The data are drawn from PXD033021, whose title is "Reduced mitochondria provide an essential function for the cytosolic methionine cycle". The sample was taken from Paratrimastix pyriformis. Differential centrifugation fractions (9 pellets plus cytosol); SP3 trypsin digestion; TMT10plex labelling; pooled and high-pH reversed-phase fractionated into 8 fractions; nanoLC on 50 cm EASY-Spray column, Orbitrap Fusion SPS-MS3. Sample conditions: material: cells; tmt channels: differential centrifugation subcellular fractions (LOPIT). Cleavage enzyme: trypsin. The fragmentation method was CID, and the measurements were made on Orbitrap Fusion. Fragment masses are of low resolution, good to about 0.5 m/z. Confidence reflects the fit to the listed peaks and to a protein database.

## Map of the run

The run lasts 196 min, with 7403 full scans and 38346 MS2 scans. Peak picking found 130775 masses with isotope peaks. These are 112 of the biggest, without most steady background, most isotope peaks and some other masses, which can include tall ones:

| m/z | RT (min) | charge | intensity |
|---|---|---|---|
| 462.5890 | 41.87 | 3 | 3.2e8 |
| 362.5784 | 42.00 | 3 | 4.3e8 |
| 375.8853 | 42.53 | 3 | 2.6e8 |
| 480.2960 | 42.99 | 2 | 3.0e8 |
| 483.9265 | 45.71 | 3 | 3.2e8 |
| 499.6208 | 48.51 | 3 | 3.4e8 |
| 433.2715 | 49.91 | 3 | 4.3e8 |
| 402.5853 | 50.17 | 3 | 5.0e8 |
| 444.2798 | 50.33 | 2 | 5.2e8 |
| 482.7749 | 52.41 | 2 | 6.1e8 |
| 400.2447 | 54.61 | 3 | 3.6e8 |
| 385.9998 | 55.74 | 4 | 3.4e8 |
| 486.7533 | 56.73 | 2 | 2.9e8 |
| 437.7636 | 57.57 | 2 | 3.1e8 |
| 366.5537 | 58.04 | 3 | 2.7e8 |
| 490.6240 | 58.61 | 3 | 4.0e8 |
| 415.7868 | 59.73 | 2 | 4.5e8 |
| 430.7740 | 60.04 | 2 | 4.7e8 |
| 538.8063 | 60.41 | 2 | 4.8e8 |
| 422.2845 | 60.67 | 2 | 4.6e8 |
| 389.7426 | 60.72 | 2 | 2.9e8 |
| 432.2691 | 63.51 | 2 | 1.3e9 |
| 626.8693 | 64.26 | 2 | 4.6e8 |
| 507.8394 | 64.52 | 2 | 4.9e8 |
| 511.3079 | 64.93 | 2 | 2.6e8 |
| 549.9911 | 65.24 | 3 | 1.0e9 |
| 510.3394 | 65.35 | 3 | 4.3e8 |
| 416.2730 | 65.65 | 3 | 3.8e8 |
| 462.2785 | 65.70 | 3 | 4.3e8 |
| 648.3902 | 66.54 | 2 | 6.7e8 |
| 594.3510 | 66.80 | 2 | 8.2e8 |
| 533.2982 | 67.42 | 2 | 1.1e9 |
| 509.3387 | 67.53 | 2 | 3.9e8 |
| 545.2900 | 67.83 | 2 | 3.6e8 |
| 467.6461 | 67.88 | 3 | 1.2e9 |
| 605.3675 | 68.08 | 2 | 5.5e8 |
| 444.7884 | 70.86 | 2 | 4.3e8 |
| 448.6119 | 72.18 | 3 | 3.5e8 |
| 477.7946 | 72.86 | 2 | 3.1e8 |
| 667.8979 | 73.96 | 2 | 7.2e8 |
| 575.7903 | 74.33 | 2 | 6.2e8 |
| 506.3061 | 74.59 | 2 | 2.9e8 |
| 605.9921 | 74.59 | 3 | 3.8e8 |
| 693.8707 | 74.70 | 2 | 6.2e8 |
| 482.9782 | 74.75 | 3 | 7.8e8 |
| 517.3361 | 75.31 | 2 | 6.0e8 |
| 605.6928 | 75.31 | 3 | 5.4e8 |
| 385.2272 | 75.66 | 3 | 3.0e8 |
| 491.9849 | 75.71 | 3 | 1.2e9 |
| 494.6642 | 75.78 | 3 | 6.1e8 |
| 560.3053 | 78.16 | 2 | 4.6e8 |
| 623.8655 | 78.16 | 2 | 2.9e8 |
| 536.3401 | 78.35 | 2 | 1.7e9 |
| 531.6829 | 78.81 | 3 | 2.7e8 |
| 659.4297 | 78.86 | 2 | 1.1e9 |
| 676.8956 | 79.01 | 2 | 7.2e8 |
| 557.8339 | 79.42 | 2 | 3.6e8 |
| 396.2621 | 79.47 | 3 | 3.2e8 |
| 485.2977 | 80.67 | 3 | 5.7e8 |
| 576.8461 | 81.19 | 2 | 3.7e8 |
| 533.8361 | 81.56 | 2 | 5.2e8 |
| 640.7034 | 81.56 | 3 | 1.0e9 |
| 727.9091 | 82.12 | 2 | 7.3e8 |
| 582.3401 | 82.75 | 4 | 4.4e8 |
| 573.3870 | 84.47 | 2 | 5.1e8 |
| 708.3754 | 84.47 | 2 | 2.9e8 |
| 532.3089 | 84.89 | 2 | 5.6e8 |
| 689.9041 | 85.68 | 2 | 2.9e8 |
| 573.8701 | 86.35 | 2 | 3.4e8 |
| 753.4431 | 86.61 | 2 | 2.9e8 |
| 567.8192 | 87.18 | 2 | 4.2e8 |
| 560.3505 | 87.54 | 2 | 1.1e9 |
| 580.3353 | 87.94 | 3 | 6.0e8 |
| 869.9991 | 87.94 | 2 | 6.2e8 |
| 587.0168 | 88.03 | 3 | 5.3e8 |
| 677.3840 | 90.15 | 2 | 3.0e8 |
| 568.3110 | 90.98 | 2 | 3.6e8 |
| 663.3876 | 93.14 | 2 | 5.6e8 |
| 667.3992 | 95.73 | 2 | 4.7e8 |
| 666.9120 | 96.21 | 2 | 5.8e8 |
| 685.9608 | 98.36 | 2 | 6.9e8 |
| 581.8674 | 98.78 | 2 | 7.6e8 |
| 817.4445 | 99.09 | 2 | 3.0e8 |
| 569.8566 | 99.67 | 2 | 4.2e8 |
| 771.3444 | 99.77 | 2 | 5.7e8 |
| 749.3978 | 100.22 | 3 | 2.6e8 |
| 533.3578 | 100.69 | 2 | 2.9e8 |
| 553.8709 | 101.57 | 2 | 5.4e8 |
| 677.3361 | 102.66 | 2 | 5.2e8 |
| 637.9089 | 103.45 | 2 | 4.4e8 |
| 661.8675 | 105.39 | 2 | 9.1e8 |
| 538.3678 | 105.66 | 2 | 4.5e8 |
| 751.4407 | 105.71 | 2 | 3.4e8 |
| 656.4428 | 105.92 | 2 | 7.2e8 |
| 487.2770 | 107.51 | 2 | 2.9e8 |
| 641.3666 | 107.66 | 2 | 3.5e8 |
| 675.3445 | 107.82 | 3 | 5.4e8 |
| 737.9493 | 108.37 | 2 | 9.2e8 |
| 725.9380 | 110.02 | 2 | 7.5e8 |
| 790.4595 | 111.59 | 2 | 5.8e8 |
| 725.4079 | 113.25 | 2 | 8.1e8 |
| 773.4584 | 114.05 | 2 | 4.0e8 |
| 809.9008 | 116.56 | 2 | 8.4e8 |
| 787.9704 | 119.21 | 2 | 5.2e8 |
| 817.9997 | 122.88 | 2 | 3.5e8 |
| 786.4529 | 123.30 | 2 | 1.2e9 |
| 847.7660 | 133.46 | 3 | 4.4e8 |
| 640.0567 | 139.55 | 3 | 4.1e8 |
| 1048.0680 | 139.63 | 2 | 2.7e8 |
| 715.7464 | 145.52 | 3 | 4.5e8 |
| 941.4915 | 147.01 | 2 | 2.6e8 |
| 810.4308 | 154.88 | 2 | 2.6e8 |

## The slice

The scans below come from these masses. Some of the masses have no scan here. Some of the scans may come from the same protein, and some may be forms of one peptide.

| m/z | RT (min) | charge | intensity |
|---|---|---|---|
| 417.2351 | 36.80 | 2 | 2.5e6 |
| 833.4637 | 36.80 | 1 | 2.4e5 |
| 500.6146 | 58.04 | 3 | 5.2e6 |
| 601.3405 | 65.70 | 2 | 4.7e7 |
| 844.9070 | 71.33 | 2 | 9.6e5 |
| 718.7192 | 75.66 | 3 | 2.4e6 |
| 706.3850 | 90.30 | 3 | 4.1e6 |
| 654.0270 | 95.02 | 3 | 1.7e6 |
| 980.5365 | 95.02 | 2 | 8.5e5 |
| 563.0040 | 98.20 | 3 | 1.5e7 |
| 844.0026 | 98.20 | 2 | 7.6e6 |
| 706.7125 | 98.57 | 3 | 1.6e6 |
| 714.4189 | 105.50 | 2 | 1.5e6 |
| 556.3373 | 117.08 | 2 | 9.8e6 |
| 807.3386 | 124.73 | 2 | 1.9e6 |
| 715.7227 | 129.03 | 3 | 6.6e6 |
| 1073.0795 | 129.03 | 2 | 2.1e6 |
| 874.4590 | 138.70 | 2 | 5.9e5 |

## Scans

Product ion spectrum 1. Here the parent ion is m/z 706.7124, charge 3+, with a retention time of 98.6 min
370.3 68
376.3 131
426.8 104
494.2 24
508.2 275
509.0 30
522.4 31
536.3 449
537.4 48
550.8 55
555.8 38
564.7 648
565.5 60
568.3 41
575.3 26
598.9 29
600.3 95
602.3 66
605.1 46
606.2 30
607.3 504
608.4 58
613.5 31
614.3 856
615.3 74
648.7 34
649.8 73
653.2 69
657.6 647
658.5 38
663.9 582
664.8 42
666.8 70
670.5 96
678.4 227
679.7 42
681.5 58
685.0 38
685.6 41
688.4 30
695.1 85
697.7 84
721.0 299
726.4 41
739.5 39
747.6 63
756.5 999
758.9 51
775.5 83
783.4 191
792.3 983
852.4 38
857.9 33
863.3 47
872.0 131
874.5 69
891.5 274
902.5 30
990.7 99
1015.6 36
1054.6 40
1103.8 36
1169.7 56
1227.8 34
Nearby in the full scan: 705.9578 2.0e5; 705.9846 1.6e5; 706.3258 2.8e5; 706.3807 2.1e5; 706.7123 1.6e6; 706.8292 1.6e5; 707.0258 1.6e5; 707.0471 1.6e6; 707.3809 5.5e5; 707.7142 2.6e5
Top hit: [+229.1629]-C[+57.0215]PN[+0.9840]HLYLVVNAAC[+57.0215]K[+229.1629]
How sure: 95%
Matched peaks: 376.3 y(1), 536.3 y(2), 607.3 y(3), 678.4 y(4), 891.5 y(6), 990.7 y(7), 1103.8 y(8), 602.3 b(3), 739.5 b(4), 852.4 b(5), 426.8 b(5) 2+, 1015.6 b(6), 508.2 b(6) 2+, 564.7 b(7) 2+, 1227.8 b(8), 614.3 b(8) 2+, 663.9 b(9) 2+, 721.0 b(10) 2+, 756.5 b(11) 2+, 872.0 b(13) 2+, 775.5 y(5)-NH3, 874.5 y(6)-NH3, 792.3 y(5) or b(12) 2+, 537.4 y(2) iso1, 608.4 y(3) iso1

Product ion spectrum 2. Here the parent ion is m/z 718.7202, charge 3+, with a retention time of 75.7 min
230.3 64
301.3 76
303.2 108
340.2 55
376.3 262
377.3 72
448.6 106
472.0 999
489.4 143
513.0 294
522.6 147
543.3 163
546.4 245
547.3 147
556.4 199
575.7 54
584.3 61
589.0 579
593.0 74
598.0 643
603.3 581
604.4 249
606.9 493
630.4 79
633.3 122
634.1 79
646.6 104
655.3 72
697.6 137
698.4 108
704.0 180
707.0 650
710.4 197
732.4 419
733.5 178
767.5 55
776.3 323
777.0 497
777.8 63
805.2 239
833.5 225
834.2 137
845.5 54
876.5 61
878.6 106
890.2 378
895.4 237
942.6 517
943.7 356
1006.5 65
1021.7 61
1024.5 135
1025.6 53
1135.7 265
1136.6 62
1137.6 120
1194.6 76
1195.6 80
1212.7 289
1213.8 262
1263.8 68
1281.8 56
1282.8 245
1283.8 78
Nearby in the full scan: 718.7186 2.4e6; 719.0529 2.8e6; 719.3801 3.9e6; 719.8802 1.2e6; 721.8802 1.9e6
Top hit: [+229.1629]-GHEINDESTPIEGGLK[+229.1629]
How sure: 99%
Matched peaks: 376.3 y(1), 489.4 y(2), 546.4 y(3), 603.3 y(4), 732.4 y(5), 845.5 y(6), 942.6 y(7), 472.0 y(7) 2+, 522.6 y(8) 2+, 630.4 y(10) 2+, 895.4 b(6), 1024.5 b(7), 513.0 b(7) 2+, 556.4 b(8) 2+, 1212.7 b(9), 606.9 b(9) 2+, 655.3 b(10) 2+, 776.3 b(12) 2+, 805.2 b(13) 2+, 833.5 b(14) 2+, 890.2 b(15) 2+, 1006.5 b(7)-H2O, 1194.6 b(9)-H2O, 1195.6 b(9)-NH3, 598.0 b(9)-H2O 2+, 767.5 b(12)-H2O 2+, 377.3 y(1) iso1, 604.4 y(4) iso1, 733.5 y(5) iso1, 943.7 y(7) iso1, 1213.8 b(9) iso1

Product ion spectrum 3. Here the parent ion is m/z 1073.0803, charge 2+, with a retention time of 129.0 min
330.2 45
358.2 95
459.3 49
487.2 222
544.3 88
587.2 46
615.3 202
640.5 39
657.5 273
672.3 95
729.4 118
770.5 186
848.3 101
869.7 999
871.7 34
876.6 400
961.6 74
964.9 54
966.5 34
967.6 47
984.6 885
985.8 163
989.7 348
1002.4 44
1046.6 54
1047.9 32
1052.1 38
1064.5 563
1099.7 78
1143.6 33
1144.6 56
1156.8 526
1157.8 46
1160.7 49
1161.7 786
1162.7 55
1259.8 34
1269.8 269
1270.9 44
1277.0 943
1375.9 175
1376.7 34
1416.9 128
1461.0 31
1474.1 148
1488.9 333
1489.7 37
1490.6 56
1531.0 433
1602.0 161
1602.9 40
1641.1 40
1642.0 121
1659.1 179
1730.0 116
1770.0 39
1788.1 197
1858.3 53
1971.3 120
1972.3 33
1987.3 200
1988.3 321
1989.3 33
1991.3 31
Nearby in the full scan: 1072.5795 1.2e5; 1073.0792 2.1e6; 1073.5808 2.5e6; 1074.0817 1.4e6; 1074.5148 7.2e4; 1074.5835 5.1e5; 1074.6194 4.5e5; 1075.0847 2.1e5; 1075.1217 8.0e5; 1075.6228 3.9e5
Top hit: [+229.1629]-QEQGGFLGDDVILQQIR
How sure: 99%
Matched peaks: 544.3 y(4), 657.5 y(5), 770.5 y(6), 869.7 y(7), 984.6 y(8), 1099.7 y(9), 1156.8 y(10), 1269.8 y(11), 1416.9 y(12), 1474.1 y(13), 1531.0 y(14), 1659.1 y(15), 1788.1 y(16), 358.2 b(1), 487.2 b(2), 615.3 b(3), 672.3 b(4), 729.4 b(5), 876.6 b(6), 989.7 b(7), 1046.6 b(8), 1161.7 b(9), 1277.0 b(10), 1375.9 b(11), 1488.9 b(12), 1602.0 b(13), 1730.0 b(14), 1858.3 b(15), 1971.3 b(16), 640.5 y(5)-NH3, 967.6 y(8)-NH3, 1641.1 y(15)-H2O, 1642.0 y(15)-NH3, 1770.0 y(16)-H2O, 1143.6 b(9)-H2O, 1144.6 b(9)-NH3, 1259.8 b(10)-NH3, 330.2 a(1), 459.3 a(2), 961.6 a(7), 1461.0 a(12), 1064.5 precursor-H2O 2+, 985.8 y(8) iso1, 1157.8 y(10) iso1, 1162.7 b(9) iso1, 1270.9 y(11) iso1, 1376.7 b(11) iso1, 1489.7 b(12) iso1, 1602.9 b(13) iso1, 1972.3 b(16) iso1

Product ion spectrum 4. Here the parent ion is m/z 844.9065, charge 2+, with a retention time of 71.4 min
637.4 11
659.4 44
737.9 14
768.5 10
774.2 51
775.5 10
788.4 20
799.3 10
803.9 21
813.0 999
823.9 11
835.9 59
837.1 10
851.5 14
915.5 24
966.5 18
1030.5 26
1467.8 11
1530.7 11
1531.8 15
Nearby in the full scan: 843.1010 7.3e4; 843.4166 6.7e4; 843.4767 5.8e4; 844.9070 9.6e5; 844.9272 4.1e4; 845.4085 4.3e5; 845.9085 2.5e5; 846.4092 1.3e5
Top hit: [+229.1629]-GGISDDM[+15.9949]MC[+57.0215]TK[+229.1629]
How sure: 80%
Alternative assignments: [+229.1629]-GGISDDMM[+15.9949]C[+57.0215]TK[+229.1629] [10%]
Matched peaks under the best match: 637.4 y(3), 768.5 y(4), 915.5 y(5), 1030.5 y(6), 659.4 b(5), 774.2 b(6), 835.9 precursor-H2O 2+

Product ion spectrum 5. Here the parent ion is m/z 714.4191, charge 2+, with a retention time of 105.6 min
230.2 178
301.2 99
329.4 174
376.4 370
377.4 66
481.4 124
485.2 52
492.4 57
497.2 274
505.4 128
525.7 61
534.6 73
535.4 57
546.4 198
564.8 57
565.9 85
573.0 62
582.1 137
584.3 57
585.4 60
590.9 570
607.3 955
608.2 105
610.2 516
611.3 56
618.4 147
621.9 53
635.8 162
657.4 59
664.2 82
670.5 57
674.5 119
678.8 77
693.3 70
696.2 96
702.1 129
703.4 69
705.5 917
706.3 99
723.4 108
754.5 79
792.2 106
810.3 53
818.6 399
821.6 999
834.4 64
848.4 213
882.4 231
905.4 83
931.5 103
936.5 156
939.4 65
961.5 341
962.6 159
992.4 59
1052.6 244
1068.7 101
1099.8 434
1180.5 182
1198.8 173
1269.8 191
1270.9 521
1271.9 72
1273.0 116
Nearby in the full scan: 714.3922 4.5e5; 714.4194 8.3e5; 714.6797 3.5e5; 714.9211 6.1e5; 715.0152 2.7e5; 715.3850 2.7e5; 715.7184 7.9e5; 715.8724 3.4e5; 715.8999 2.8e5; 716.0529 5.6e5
Top hit: [+229.1629]-VYDFQGLK[+229.1629]
How sure: 99%
Matched peaks: 376.4 y(1), 546.4 y(3), 674.5 y(4), 821.6 y(5), 936.5 y(6), 1099.8 y(7), 329.4 b(1), 492.4 b(2), 607.3 b(3), 754.5 b(4), 882.4 b(5), 939.4 b(6), 1052.6 b(7), 657.4 y(4)-NH3, 301.2 a(1), 705.5 precursor-H2O 2+, 377.4 y(1) iso1, 608.2 b(3) iso1

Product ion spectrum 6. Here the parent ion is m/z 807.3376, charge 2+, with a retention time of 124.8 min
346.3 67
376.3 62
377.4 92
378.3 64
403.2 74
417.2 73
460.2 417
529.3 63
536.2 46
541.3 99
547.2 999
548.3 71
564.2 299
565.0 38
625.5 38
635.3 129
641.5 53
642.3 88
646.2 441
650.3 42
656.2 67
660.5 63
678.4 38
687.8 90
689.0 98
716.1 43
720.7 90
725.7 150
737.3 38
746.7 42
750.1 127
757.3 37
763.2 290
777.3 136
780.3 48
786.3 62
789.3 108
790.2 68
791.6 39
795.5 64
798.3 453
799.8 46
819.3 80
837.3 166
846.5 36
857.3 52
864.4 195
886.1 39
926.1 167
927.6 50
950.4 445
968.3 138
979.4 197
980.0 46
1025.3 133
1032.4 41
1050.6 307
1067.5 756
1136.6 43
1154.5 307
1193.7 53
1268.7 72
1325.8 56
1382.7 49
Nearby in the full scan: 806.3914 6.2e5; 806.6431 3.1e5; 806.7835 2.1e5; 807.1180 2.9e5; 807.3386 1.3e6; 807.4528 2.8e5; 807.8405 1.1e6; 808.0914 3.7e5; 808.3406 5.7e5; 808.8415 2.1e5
Top hit: [+42.0106]-MENFADSMVSGGGGGR
How sure: 99%
Matched peaks: 346.3 y(4), 403.2 y(5), 460.2 y(6), 547.2 y(7), 646.2 y(8), 777.3 y(9), 864.4 y(10), 979.4 y(11), 1050.6 y(12), 720.7 y(15) 2+, 417.2 b(3), 564.2 b(4), 635.3 b(5), 750.1 b(6), 837.3 b(7), 968.3 b(8), 1067.5 b(9), 1154.5 b(10), 1382.7 b(14), 529.3 y(7)-H2O, 846.5 y(10)-H2O, 1032.4 y(12)-H2O, 819.3 b(7)-H2O, 950.4 b(8)-H2O, 536.2 a(4), 798.3 precursor-H2O 2+, 548.3 y(7) iso1, 565.0 b(4) iso1

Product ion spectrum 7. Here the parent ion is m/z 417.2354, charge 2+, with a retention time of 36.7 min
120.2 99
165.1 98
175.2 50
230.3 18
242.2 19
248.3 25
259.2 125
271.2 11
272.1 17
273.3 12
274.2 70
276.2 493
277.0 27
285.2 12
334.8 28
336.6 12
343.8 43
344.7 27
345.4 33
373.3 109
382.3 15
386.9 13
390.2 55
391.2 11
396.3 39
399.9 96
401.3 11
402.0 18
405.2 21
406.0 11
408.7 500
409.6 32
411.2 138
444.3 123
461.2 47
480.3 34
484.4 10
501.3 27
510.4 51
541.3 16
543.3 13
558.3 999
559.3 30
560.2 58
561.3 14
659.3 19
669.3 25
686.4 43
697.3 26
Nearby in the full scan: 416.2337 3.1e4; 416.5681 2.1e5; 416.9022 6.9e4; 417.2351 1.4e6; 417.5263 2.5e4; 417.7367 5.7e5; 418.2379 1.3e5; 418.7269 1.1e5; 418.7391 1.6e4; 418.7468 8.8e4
Top hit: FQNAVVR
How sure: 99%
Matched peaks: 175.2 y(1), 274.2 y(2), 373.3 y(3), 444.3 y(4), 558.3 y(5), 686.4 y(6), 343.8 y(6) 2+, 276.2 b(2), 390.2 b(3), 461.2 b(4), 560.2 b(5), 669.3 y(6)-NH3, 259.2 b(2)-NH3, 248.3 a(2), 408.7 precursor-H2O 2+, 391.2 b(3) iso1, 559.3 y(5) iso1, 561.3 b(5) iso1

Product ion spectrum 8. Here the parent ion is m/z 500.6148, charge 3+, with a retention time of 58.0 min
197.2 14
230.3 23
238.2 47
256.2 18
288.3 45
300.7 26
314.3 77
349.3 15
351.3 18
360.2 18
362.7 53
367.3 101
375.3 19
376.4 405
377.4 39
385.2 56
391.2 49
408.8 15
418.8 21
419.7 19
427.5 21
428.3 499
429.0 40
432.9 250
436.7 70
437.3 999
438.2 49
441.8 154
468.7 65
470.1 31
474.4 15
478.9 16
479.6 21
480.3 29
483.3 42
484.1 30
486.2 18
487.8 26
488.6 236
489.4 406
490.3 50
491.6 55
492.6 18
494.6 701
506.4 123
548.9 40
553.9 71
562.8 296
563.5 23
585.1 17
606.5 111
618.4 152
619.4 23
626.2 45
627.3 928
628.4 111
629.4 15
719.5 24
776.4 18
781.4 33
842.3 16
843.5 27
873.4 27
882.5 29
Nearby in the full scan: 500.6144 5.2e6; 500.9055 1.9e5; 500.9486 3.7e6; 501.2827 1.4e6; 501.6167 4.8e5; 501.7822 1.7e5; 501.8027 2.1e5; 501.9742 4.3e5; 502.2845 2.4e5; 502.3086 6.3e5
Top hit: [+229.1629]-HMEPGTELK[+229.1629]
How sure: 99%
Matched peaks: 376.4 y(1), 489.4 y(2), 618.4 y(3), 719.5 y(4), 873.4 y(6), 437.3 y(6) 2+, 367.3 b(1), 627.3 b(3), 362.7 b(4) 2+, 781.4 b(5), 391.2 b(5) 2+, 882.5 b(6), 441.8 b(6) 2+, 506.4 b(7) 2+, 562.8 b(8) 2+, 428.3 y(6)-H2O 2+, 480.3 b(2)-H2O, 432.9 b(6)-H2O 2+, 494.6 precursor-H2O 3+, 377.4 y(1) iso1, 490.3 y(2) iso1, 619.4 y(3) iso1, 628.4 b(3) iso1

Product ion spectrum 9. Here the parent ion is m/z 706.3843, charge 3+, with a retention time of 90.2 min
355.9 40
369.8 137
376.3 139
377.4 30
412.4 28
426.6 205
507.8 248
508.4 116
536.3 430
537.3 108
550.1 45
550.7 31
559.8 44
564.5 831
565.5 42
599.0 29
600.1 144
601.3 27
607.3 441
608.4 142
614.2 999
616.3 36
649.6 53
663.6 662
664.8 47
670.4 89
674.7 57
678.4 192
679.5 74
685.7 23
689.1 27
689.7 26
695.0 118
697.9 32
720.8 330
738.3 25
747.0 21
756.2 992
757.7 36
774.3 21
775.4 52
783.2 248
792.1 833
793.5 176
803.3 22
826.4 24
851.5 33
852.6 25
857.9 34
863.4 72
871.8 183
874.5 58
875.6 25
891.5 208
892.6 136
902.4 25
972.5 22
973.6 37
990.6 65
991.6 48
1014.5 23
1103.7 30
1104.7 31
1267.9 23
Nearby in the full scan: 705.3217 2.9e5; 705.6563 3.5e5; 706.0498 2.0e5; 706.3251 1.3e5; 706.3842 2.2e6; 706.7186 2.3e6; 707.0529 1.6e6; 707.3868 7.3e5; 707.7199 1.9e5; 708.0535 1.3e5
Relative to scan 1, this peptide measures about 0.98 Da lighter. Recurring here: scan 1's b(13) 2+, y(1), y(2), y(3), y(4), y(6), y(7) and y(8).
Top hit: [+229.1629]-C[+57.0215]PNHLYLVVNAAC[+57.0215]K[+229.1629]
How sure: 99%
Matched peaks: 376.3 y(1), 536.3 y(2), 607.3 y(3), 678.4 y(4), 891.5 y(6), 990.6 y(7), 1103.7 y(8), 369.8 b(4) 2+, 851.5 b(5), 426.6 b(5) 2+, 1014.5 b(6), 507.8 b(6) 2+, 564.5 b(7) 2+, 614.2 b(8) 2+, 663.6 b(9) 2+, 720.8 b(10) 2+, 756.2 b(11) 2+, 871.8 b(13) 2+, 775.4 y(5)-NH3, 874.5 y(6)-NH3, 973.6 y(7)-NH3, 377.4 y(1) iso1, 537.3 y(2) iso1, 608.4 y(3) iso1, 679.5 y(4) iso1, 875.6 y(6)-NH3 iso1, 892.6 y(6) iso1, 991.6 y(7) iso1

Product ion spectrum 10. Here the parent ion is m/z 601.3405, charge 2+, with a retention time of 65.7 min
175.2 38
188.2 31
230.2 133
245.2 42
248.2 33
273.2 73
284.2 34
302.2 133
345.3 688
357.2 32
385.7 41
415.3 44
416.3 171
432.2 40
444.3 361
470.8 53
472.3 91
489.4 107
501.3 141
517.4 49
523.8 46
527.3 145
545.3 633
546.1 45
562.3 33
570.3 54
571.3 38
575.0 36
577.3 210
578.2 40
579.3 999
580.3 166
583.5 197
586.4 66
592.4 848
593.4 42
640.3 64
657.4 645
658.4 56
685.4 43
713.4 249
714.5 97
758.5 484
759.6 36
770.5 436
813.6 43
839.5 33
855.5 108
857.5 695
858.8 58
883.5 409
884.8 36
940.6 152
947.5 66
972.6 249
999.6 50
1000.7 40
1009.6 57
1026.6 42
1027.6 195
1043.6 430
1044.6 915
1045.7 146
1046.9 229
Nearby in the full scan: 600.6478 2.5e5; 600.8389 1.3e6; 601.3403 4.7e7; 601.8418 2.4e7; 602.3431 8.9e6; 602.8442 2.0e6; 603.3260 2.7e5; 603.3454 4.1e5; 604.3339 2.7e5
Top hit: [+229.1629]-DVTPAGLGSR
How sure: 99%
Matched peaks: 175.2 y(1), 432.2 y(4), 489.4 y(5), 657.4 y(7), 758.5 y(8), 857.5 y(9), 345.3 b(1), 444.3 b(2), 545.3 b(3), 713.4 b(5), 770.5 b(6), 883.5 b(7), 940.6 b(8), 1027.6 b(9), 302.2 y(3)-NH3, 415.3 y(4)-NH3, 472.3 y(5)-NH3, 839.5 y(9)-H2O, 527.3 b(3)-H2O, 1009.6 b(9)-H2O, 416.3 a(2), 517.4 a(3), 999.6 a(9), 592.4 precursor-H2O 2+, 546.1 b(3) iso1, 658.4 y(7) iso1, 714.5 b(5) iso1, 759.6 y(8) iso1

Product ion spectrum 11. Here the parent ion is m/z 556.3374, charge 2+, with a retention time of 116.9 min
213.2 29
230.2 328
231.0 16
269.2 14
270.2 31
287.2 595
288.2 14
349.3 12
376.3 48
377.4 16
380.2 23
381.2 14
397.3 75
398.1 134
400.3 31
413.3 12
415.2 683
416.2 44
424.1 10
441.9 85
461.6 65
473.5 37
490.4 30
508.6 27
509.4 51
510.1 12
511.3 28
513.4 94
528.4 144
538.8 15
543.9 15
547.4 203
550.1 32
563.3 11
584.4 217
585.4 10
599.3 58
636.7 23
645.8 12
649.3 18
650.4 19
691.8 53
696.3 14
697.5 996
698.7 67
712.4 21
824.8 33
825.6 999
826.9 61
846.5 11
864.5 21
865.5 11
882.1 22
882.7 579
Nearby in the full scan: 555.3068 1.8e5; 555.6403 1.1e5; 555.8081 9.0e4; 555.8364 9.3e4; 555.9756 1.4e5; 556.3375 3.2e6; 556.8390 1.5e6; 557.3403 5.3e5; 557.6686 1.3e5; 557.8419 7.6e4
Top hit: [+229.1629]-GLLAIQGPN
How sure: 99%
Matched peaks: 230.2 y(2), 415.2 y(4), 528.4 y(5), 599.3 y(6), 712.4 y(7), 400.3 b(2), 513.4 b(3), 584.4 b(4), 697.5 b(5), 882.7 b(7), 213.2 y(2)-NH3, 270.2 y(3)-NH3, 397.3 y(4)-H2O, 398.1 y(4)-NH3, 511.3 y(5)-NH3, 864.5 b(7)-H2O, 287.2 y(3) or b(1), 825.6 y(8) or b(6), 547.4 precursor-H2O 2+, 416.2 y(4) iso1, 585.4 b(4) iso1

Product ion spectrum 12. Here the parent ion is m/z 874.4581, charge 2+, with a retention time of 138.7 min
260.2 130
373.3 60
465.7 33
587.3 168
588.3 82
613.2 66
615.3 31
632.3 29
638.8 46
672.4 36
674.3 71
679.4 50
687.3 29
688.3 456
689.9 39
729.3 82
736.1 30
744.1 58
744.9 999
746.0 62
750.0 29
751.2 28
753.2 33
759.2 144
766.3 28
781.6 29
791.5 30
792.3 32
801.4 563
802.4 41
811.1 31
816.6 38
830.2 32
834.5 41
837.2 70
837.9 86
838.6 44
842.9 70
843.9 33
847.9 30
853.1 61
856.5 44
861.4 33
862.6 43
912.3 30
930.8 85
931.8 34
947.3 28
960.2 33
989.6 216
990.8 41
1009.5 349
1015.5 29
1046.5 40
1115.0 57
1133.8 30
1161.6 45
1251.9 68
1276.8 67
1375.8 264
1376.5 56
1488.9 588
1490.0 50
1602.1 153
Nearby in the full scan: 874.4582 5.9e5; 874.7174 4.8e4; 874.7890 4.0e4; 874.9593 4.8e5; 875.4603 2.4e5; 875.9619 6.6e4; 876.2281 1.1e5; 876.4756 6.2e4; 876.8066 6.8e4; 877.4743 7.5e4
Compared with scan 3, the neutral mass is about 397.24 Da lighter. The peaks in common include that scan's b(5), b(7), b(8), b(9), b(10), b(11), b(12) and b(13). Shifted by that mass: that scan's y(5) to 260.2 (y(2) here), y(6) to 373.3 (y(3) here), y(10) to 759.2 (y(7) here).
Top hit: [+229.1629]-QEQGGFLGDDVILQ
How sure: 99%
Matched peaks: 260.2 y(2), 373.3 y(3), 759.2 y(7), 615.3 b(3), 672.4 b(4), 729.3 b(5), 989.6 b(7), 1046.5 b(8), 1161.6 b(9), 1276.8 b(10), 1375.8 b(11), 1488.9 b(12), 1602.1 b(13), 587.3 y(5) or a(3), 1490.0 b(12) iso1

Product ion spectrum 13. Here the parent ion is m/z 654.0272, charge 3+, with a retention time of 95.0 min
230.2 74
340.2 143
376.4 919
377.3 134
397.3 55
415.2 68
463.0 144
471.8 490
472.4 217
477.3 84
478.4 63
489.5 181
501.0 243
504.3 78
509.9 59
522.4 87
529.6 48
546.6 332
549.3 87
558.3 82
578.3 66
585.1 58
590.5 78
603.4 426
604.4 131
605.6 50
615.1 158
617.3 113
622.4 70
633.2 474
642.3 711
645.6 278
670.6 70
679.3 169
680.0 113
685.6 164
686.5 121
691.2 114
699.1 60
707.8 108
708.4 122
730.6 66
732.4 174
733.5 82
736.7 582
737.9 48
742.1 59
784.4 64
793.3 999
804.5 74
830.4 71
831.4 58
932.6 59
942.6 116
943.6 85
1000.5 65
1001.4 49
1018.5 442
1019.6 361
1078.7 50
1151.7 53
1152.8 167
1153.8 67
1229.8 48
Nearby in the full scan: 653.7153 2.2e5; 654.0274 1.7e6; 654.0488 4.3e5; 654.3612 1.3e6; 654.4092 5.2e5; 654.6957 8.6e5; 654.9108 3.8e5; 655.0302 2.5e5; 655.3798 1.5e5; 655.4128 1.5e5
Against scan 2, the neutral mass is about 194.08 Da lighter. Shared peaks include scan 2's y(1), y(2), y(3), y(4), y(5), y(7), y(7) 2+ and y(8) 2+. Moved by the same mass, divided by the ion's charge: scan 2's b(7) to 830.4 (b(5) here), b(9) to 1018.5 (b(7) here), b(9) 2+ to 509.9 (b(7) 2+ here), b(13) 2+ to 707.8 (b(11) 2+ here), b(14) 2+ to 736.7 (b(12) 2+ here).
Top hit: [+229.1629]-EINDESTPIEGGLK[+229.1629]
How sure: 99%
Matched peaks: 376.4 y(1), 489.5 y(2), 546.6 y(3), 603.4 y(4), 732.4 y(5), 942.6 y(7), 471.8 y(7) 2+, 522.4 y(8) 2+, 830.4 b(5), 1018.5 b(7), 509.9 b(7) 2+, 615.1 b(9) 2+, 707.8 b(11) 2+, 736.7 b(12) 2+, 793.3 b(13) 2+, 463.0 y(7)-H2O 2+, 1000.5 b(7)-H2O, 501.0 b(7)-H2O 2+, 549.3 b(8)-H2O 2+, 699.1 b(11)-H2O 2+, 472.4 b(2) or y(2)-NH3, 558.3 b(8) 2+ or a(3), 377.3 y(1) iso1, 604.4 y(4) iso1, 733.5 y(5) iso1, 943.6 y(7) iso1, 1001.4 b(7)-H2O iso1, 1019.6 b(7) iso1

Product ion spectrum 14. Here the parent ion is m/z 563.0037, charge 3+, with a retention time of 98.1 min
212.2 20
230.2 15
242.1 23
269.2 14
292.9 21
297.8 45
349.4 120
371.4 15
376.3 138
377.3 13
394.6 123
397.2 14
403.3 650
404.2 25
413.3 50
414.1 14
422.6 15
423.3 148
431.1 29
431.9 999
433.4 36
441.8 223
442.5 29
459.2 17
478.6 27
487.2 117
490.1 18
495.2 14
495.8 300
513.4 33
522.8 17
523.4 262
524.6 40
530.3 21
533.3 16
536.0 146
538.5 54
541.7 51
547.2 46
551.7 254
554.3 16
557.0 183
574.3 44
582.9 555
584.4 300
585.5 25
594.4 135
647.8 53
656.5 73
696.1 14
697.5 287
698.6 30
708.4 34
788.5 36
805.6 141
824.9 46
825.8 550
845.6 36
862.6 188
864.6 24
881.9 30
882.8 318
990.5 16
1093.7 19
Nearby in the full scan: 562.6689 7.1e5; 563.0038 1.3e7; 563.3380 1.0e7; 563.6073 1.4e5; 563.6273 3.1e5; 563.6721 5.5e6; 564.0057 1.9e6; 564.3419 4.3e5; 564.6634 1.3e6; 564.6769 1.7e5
Relative to scan 11, this peptide measures about 575.33 Da heavier. Recurring here: scan 11's b(3), b(4), b(5) and b(7). Moved by the same mass: scan 11's y(2) to 805.6 (y(5) here).
Top hit: [+229.1629]-GLLAIQGPNAM[+15.9949]K[+229.1629]
How sure: 99%
Matched peaks: 376.3 y(1), 523.4 y(2), 594.4 y(3), 297.8 y(3) 2+, 708.4 y(4), 805.6 y(5), 403.3 y(5) 2+, 862.6 y(6), 431.9 y(6) 2+, 495.8 y(7) 2+, 513.4 b(3), 584.4 b(4), 697.5 b(5), 349.4 b(5) 2+, 825.8 b(6), 413.3 b(6) 2+, 882.8 b(7), 441.8 b(7) 2+, 582.9 b(10) 2+, 656.5 b(11) 2+, 788.5 y(5)-NH3, 845.6 y(6)-NH3, 864.6 b(7)-H2O, 538.5 b(9)-H2O 2+, 557.0 precursor-H2O 3+, 377.3 y(1) iso1, 524.6 y(2) iso1, 585.5 b(4) iso1, 698.6 b(5) iso1

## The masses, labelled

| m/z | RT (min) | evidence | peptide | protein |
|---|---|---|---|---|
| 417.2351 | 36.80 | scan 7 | FQNAVVR | Aminomethyltransferase (A0ABQ8U2Y0) |
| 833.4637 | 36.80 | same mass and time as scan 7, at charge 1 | FQNAVVR | Aminomethyltransferase (A0ABQ8U2Y0) |
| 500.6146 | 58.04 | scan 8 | [+229.1629]-HMEPGTELK[+229.1629] | Aminomethyltransferase (A0ABQ8U2Y0) |
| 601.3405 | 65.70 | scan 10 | [+229.1629]-DVTPAGLGSR | Aminomethyltransferase (A0ABQ8U2Y0) |
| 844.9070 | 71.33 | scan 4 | [+229.1629]-GGISDDM[+15.9949]MC[+57.0215]TK[+229.1629] (site uncertain) | Aminomethyltransferase (A0ABQ8U2Y0) |
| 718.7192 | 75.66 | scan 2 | [+229.1629]-GHEINDESTPIEGGLK[+229.1629] | Aminomethyltransferase (A0ABQ8U2Y0) |
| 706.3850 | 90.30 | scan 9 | [+229.1629]-C[+57.0215]PNHLYLVVNAAC[+57.0215]K[+229.1629] | Aminomethyltransferase (A0ABQ8U2Y0) |
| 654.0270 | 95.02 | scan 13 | [+229.1629]-EINDESTPIEGGLK[+229.1629] | Aminomethyltransferase (A0ABQ8U2Y0) |
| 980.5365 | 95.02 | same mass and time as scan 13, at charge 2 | [+229.1629]-EINDESTPIEGGLK[+229.1629] | Aminomethyltransferase (A0ABQ8U2Y0) |
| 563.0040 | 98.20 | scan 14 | [+229.1629]-GLLAIQGPNAM[+15.9949]K[+229.1629] | Aminomethyltransferase (A0ABQ8U2Y0) |
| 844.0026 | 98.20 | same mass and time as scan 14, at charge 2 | [+229.1629]-GLLAIQGPNAM[+15.9949]K[+229.1629] | Aminomethyltransferase (A0ABQ8U2Y0) |
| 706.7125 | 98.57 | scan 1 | [+229.1629]-C[+57.0215]PN[+0.9840]HLYLVVNAAC[+57.0215]K[+229.1629] | Aminomethyltransferase (A0ABQ8U2Y0) |
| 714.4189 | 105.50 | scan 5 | [+229.1629]-VYDFQGLK[+229.1629] | Aminomethyltransferase (A0ABQ8U2Y0) |
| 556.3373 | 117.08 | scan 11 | [+229.1629]-GLLAIQGPN | Aminomethyltransferase (A0ABQ8U2Y0) |
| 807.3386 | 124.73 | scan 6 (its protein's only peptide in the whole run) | [+42.0106]-MENFADSMVSGGGGGR | Syntaxin 1A (A0ABQ8UKN6) (rests on one peptide) |
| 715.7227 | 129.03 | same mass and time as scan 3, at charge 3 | [+229.1629]-QEQGGFLGDDVILQQIR | Aminomethyltransferase (A0ABQ8U2Y0) |
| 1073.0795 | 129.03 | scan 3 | [+229.1629]-QEQGGFLGDDVILQQIR | Aminomethyltransferase (A0ABQ8U2Y0) |
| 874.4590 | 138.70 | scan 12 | [+229.1629]-QEQGGFLGDDVILQ | Aminomethyltransferase (A0ABQ8U2Y0) |

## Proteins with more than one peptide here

- Scans 1, 2, 3, 4, 5, 7, 8, 9, 10, 11, 12, 13 and 14: 12 peptides of Aminomethyltransferase (PAPYR_11848, A0ABQ8U2Y0). These scans cover residues 164-188, 219-230, 292-301, 314-329, 337-353, 379-386, 413-421 and 428-434 of its 459 residues.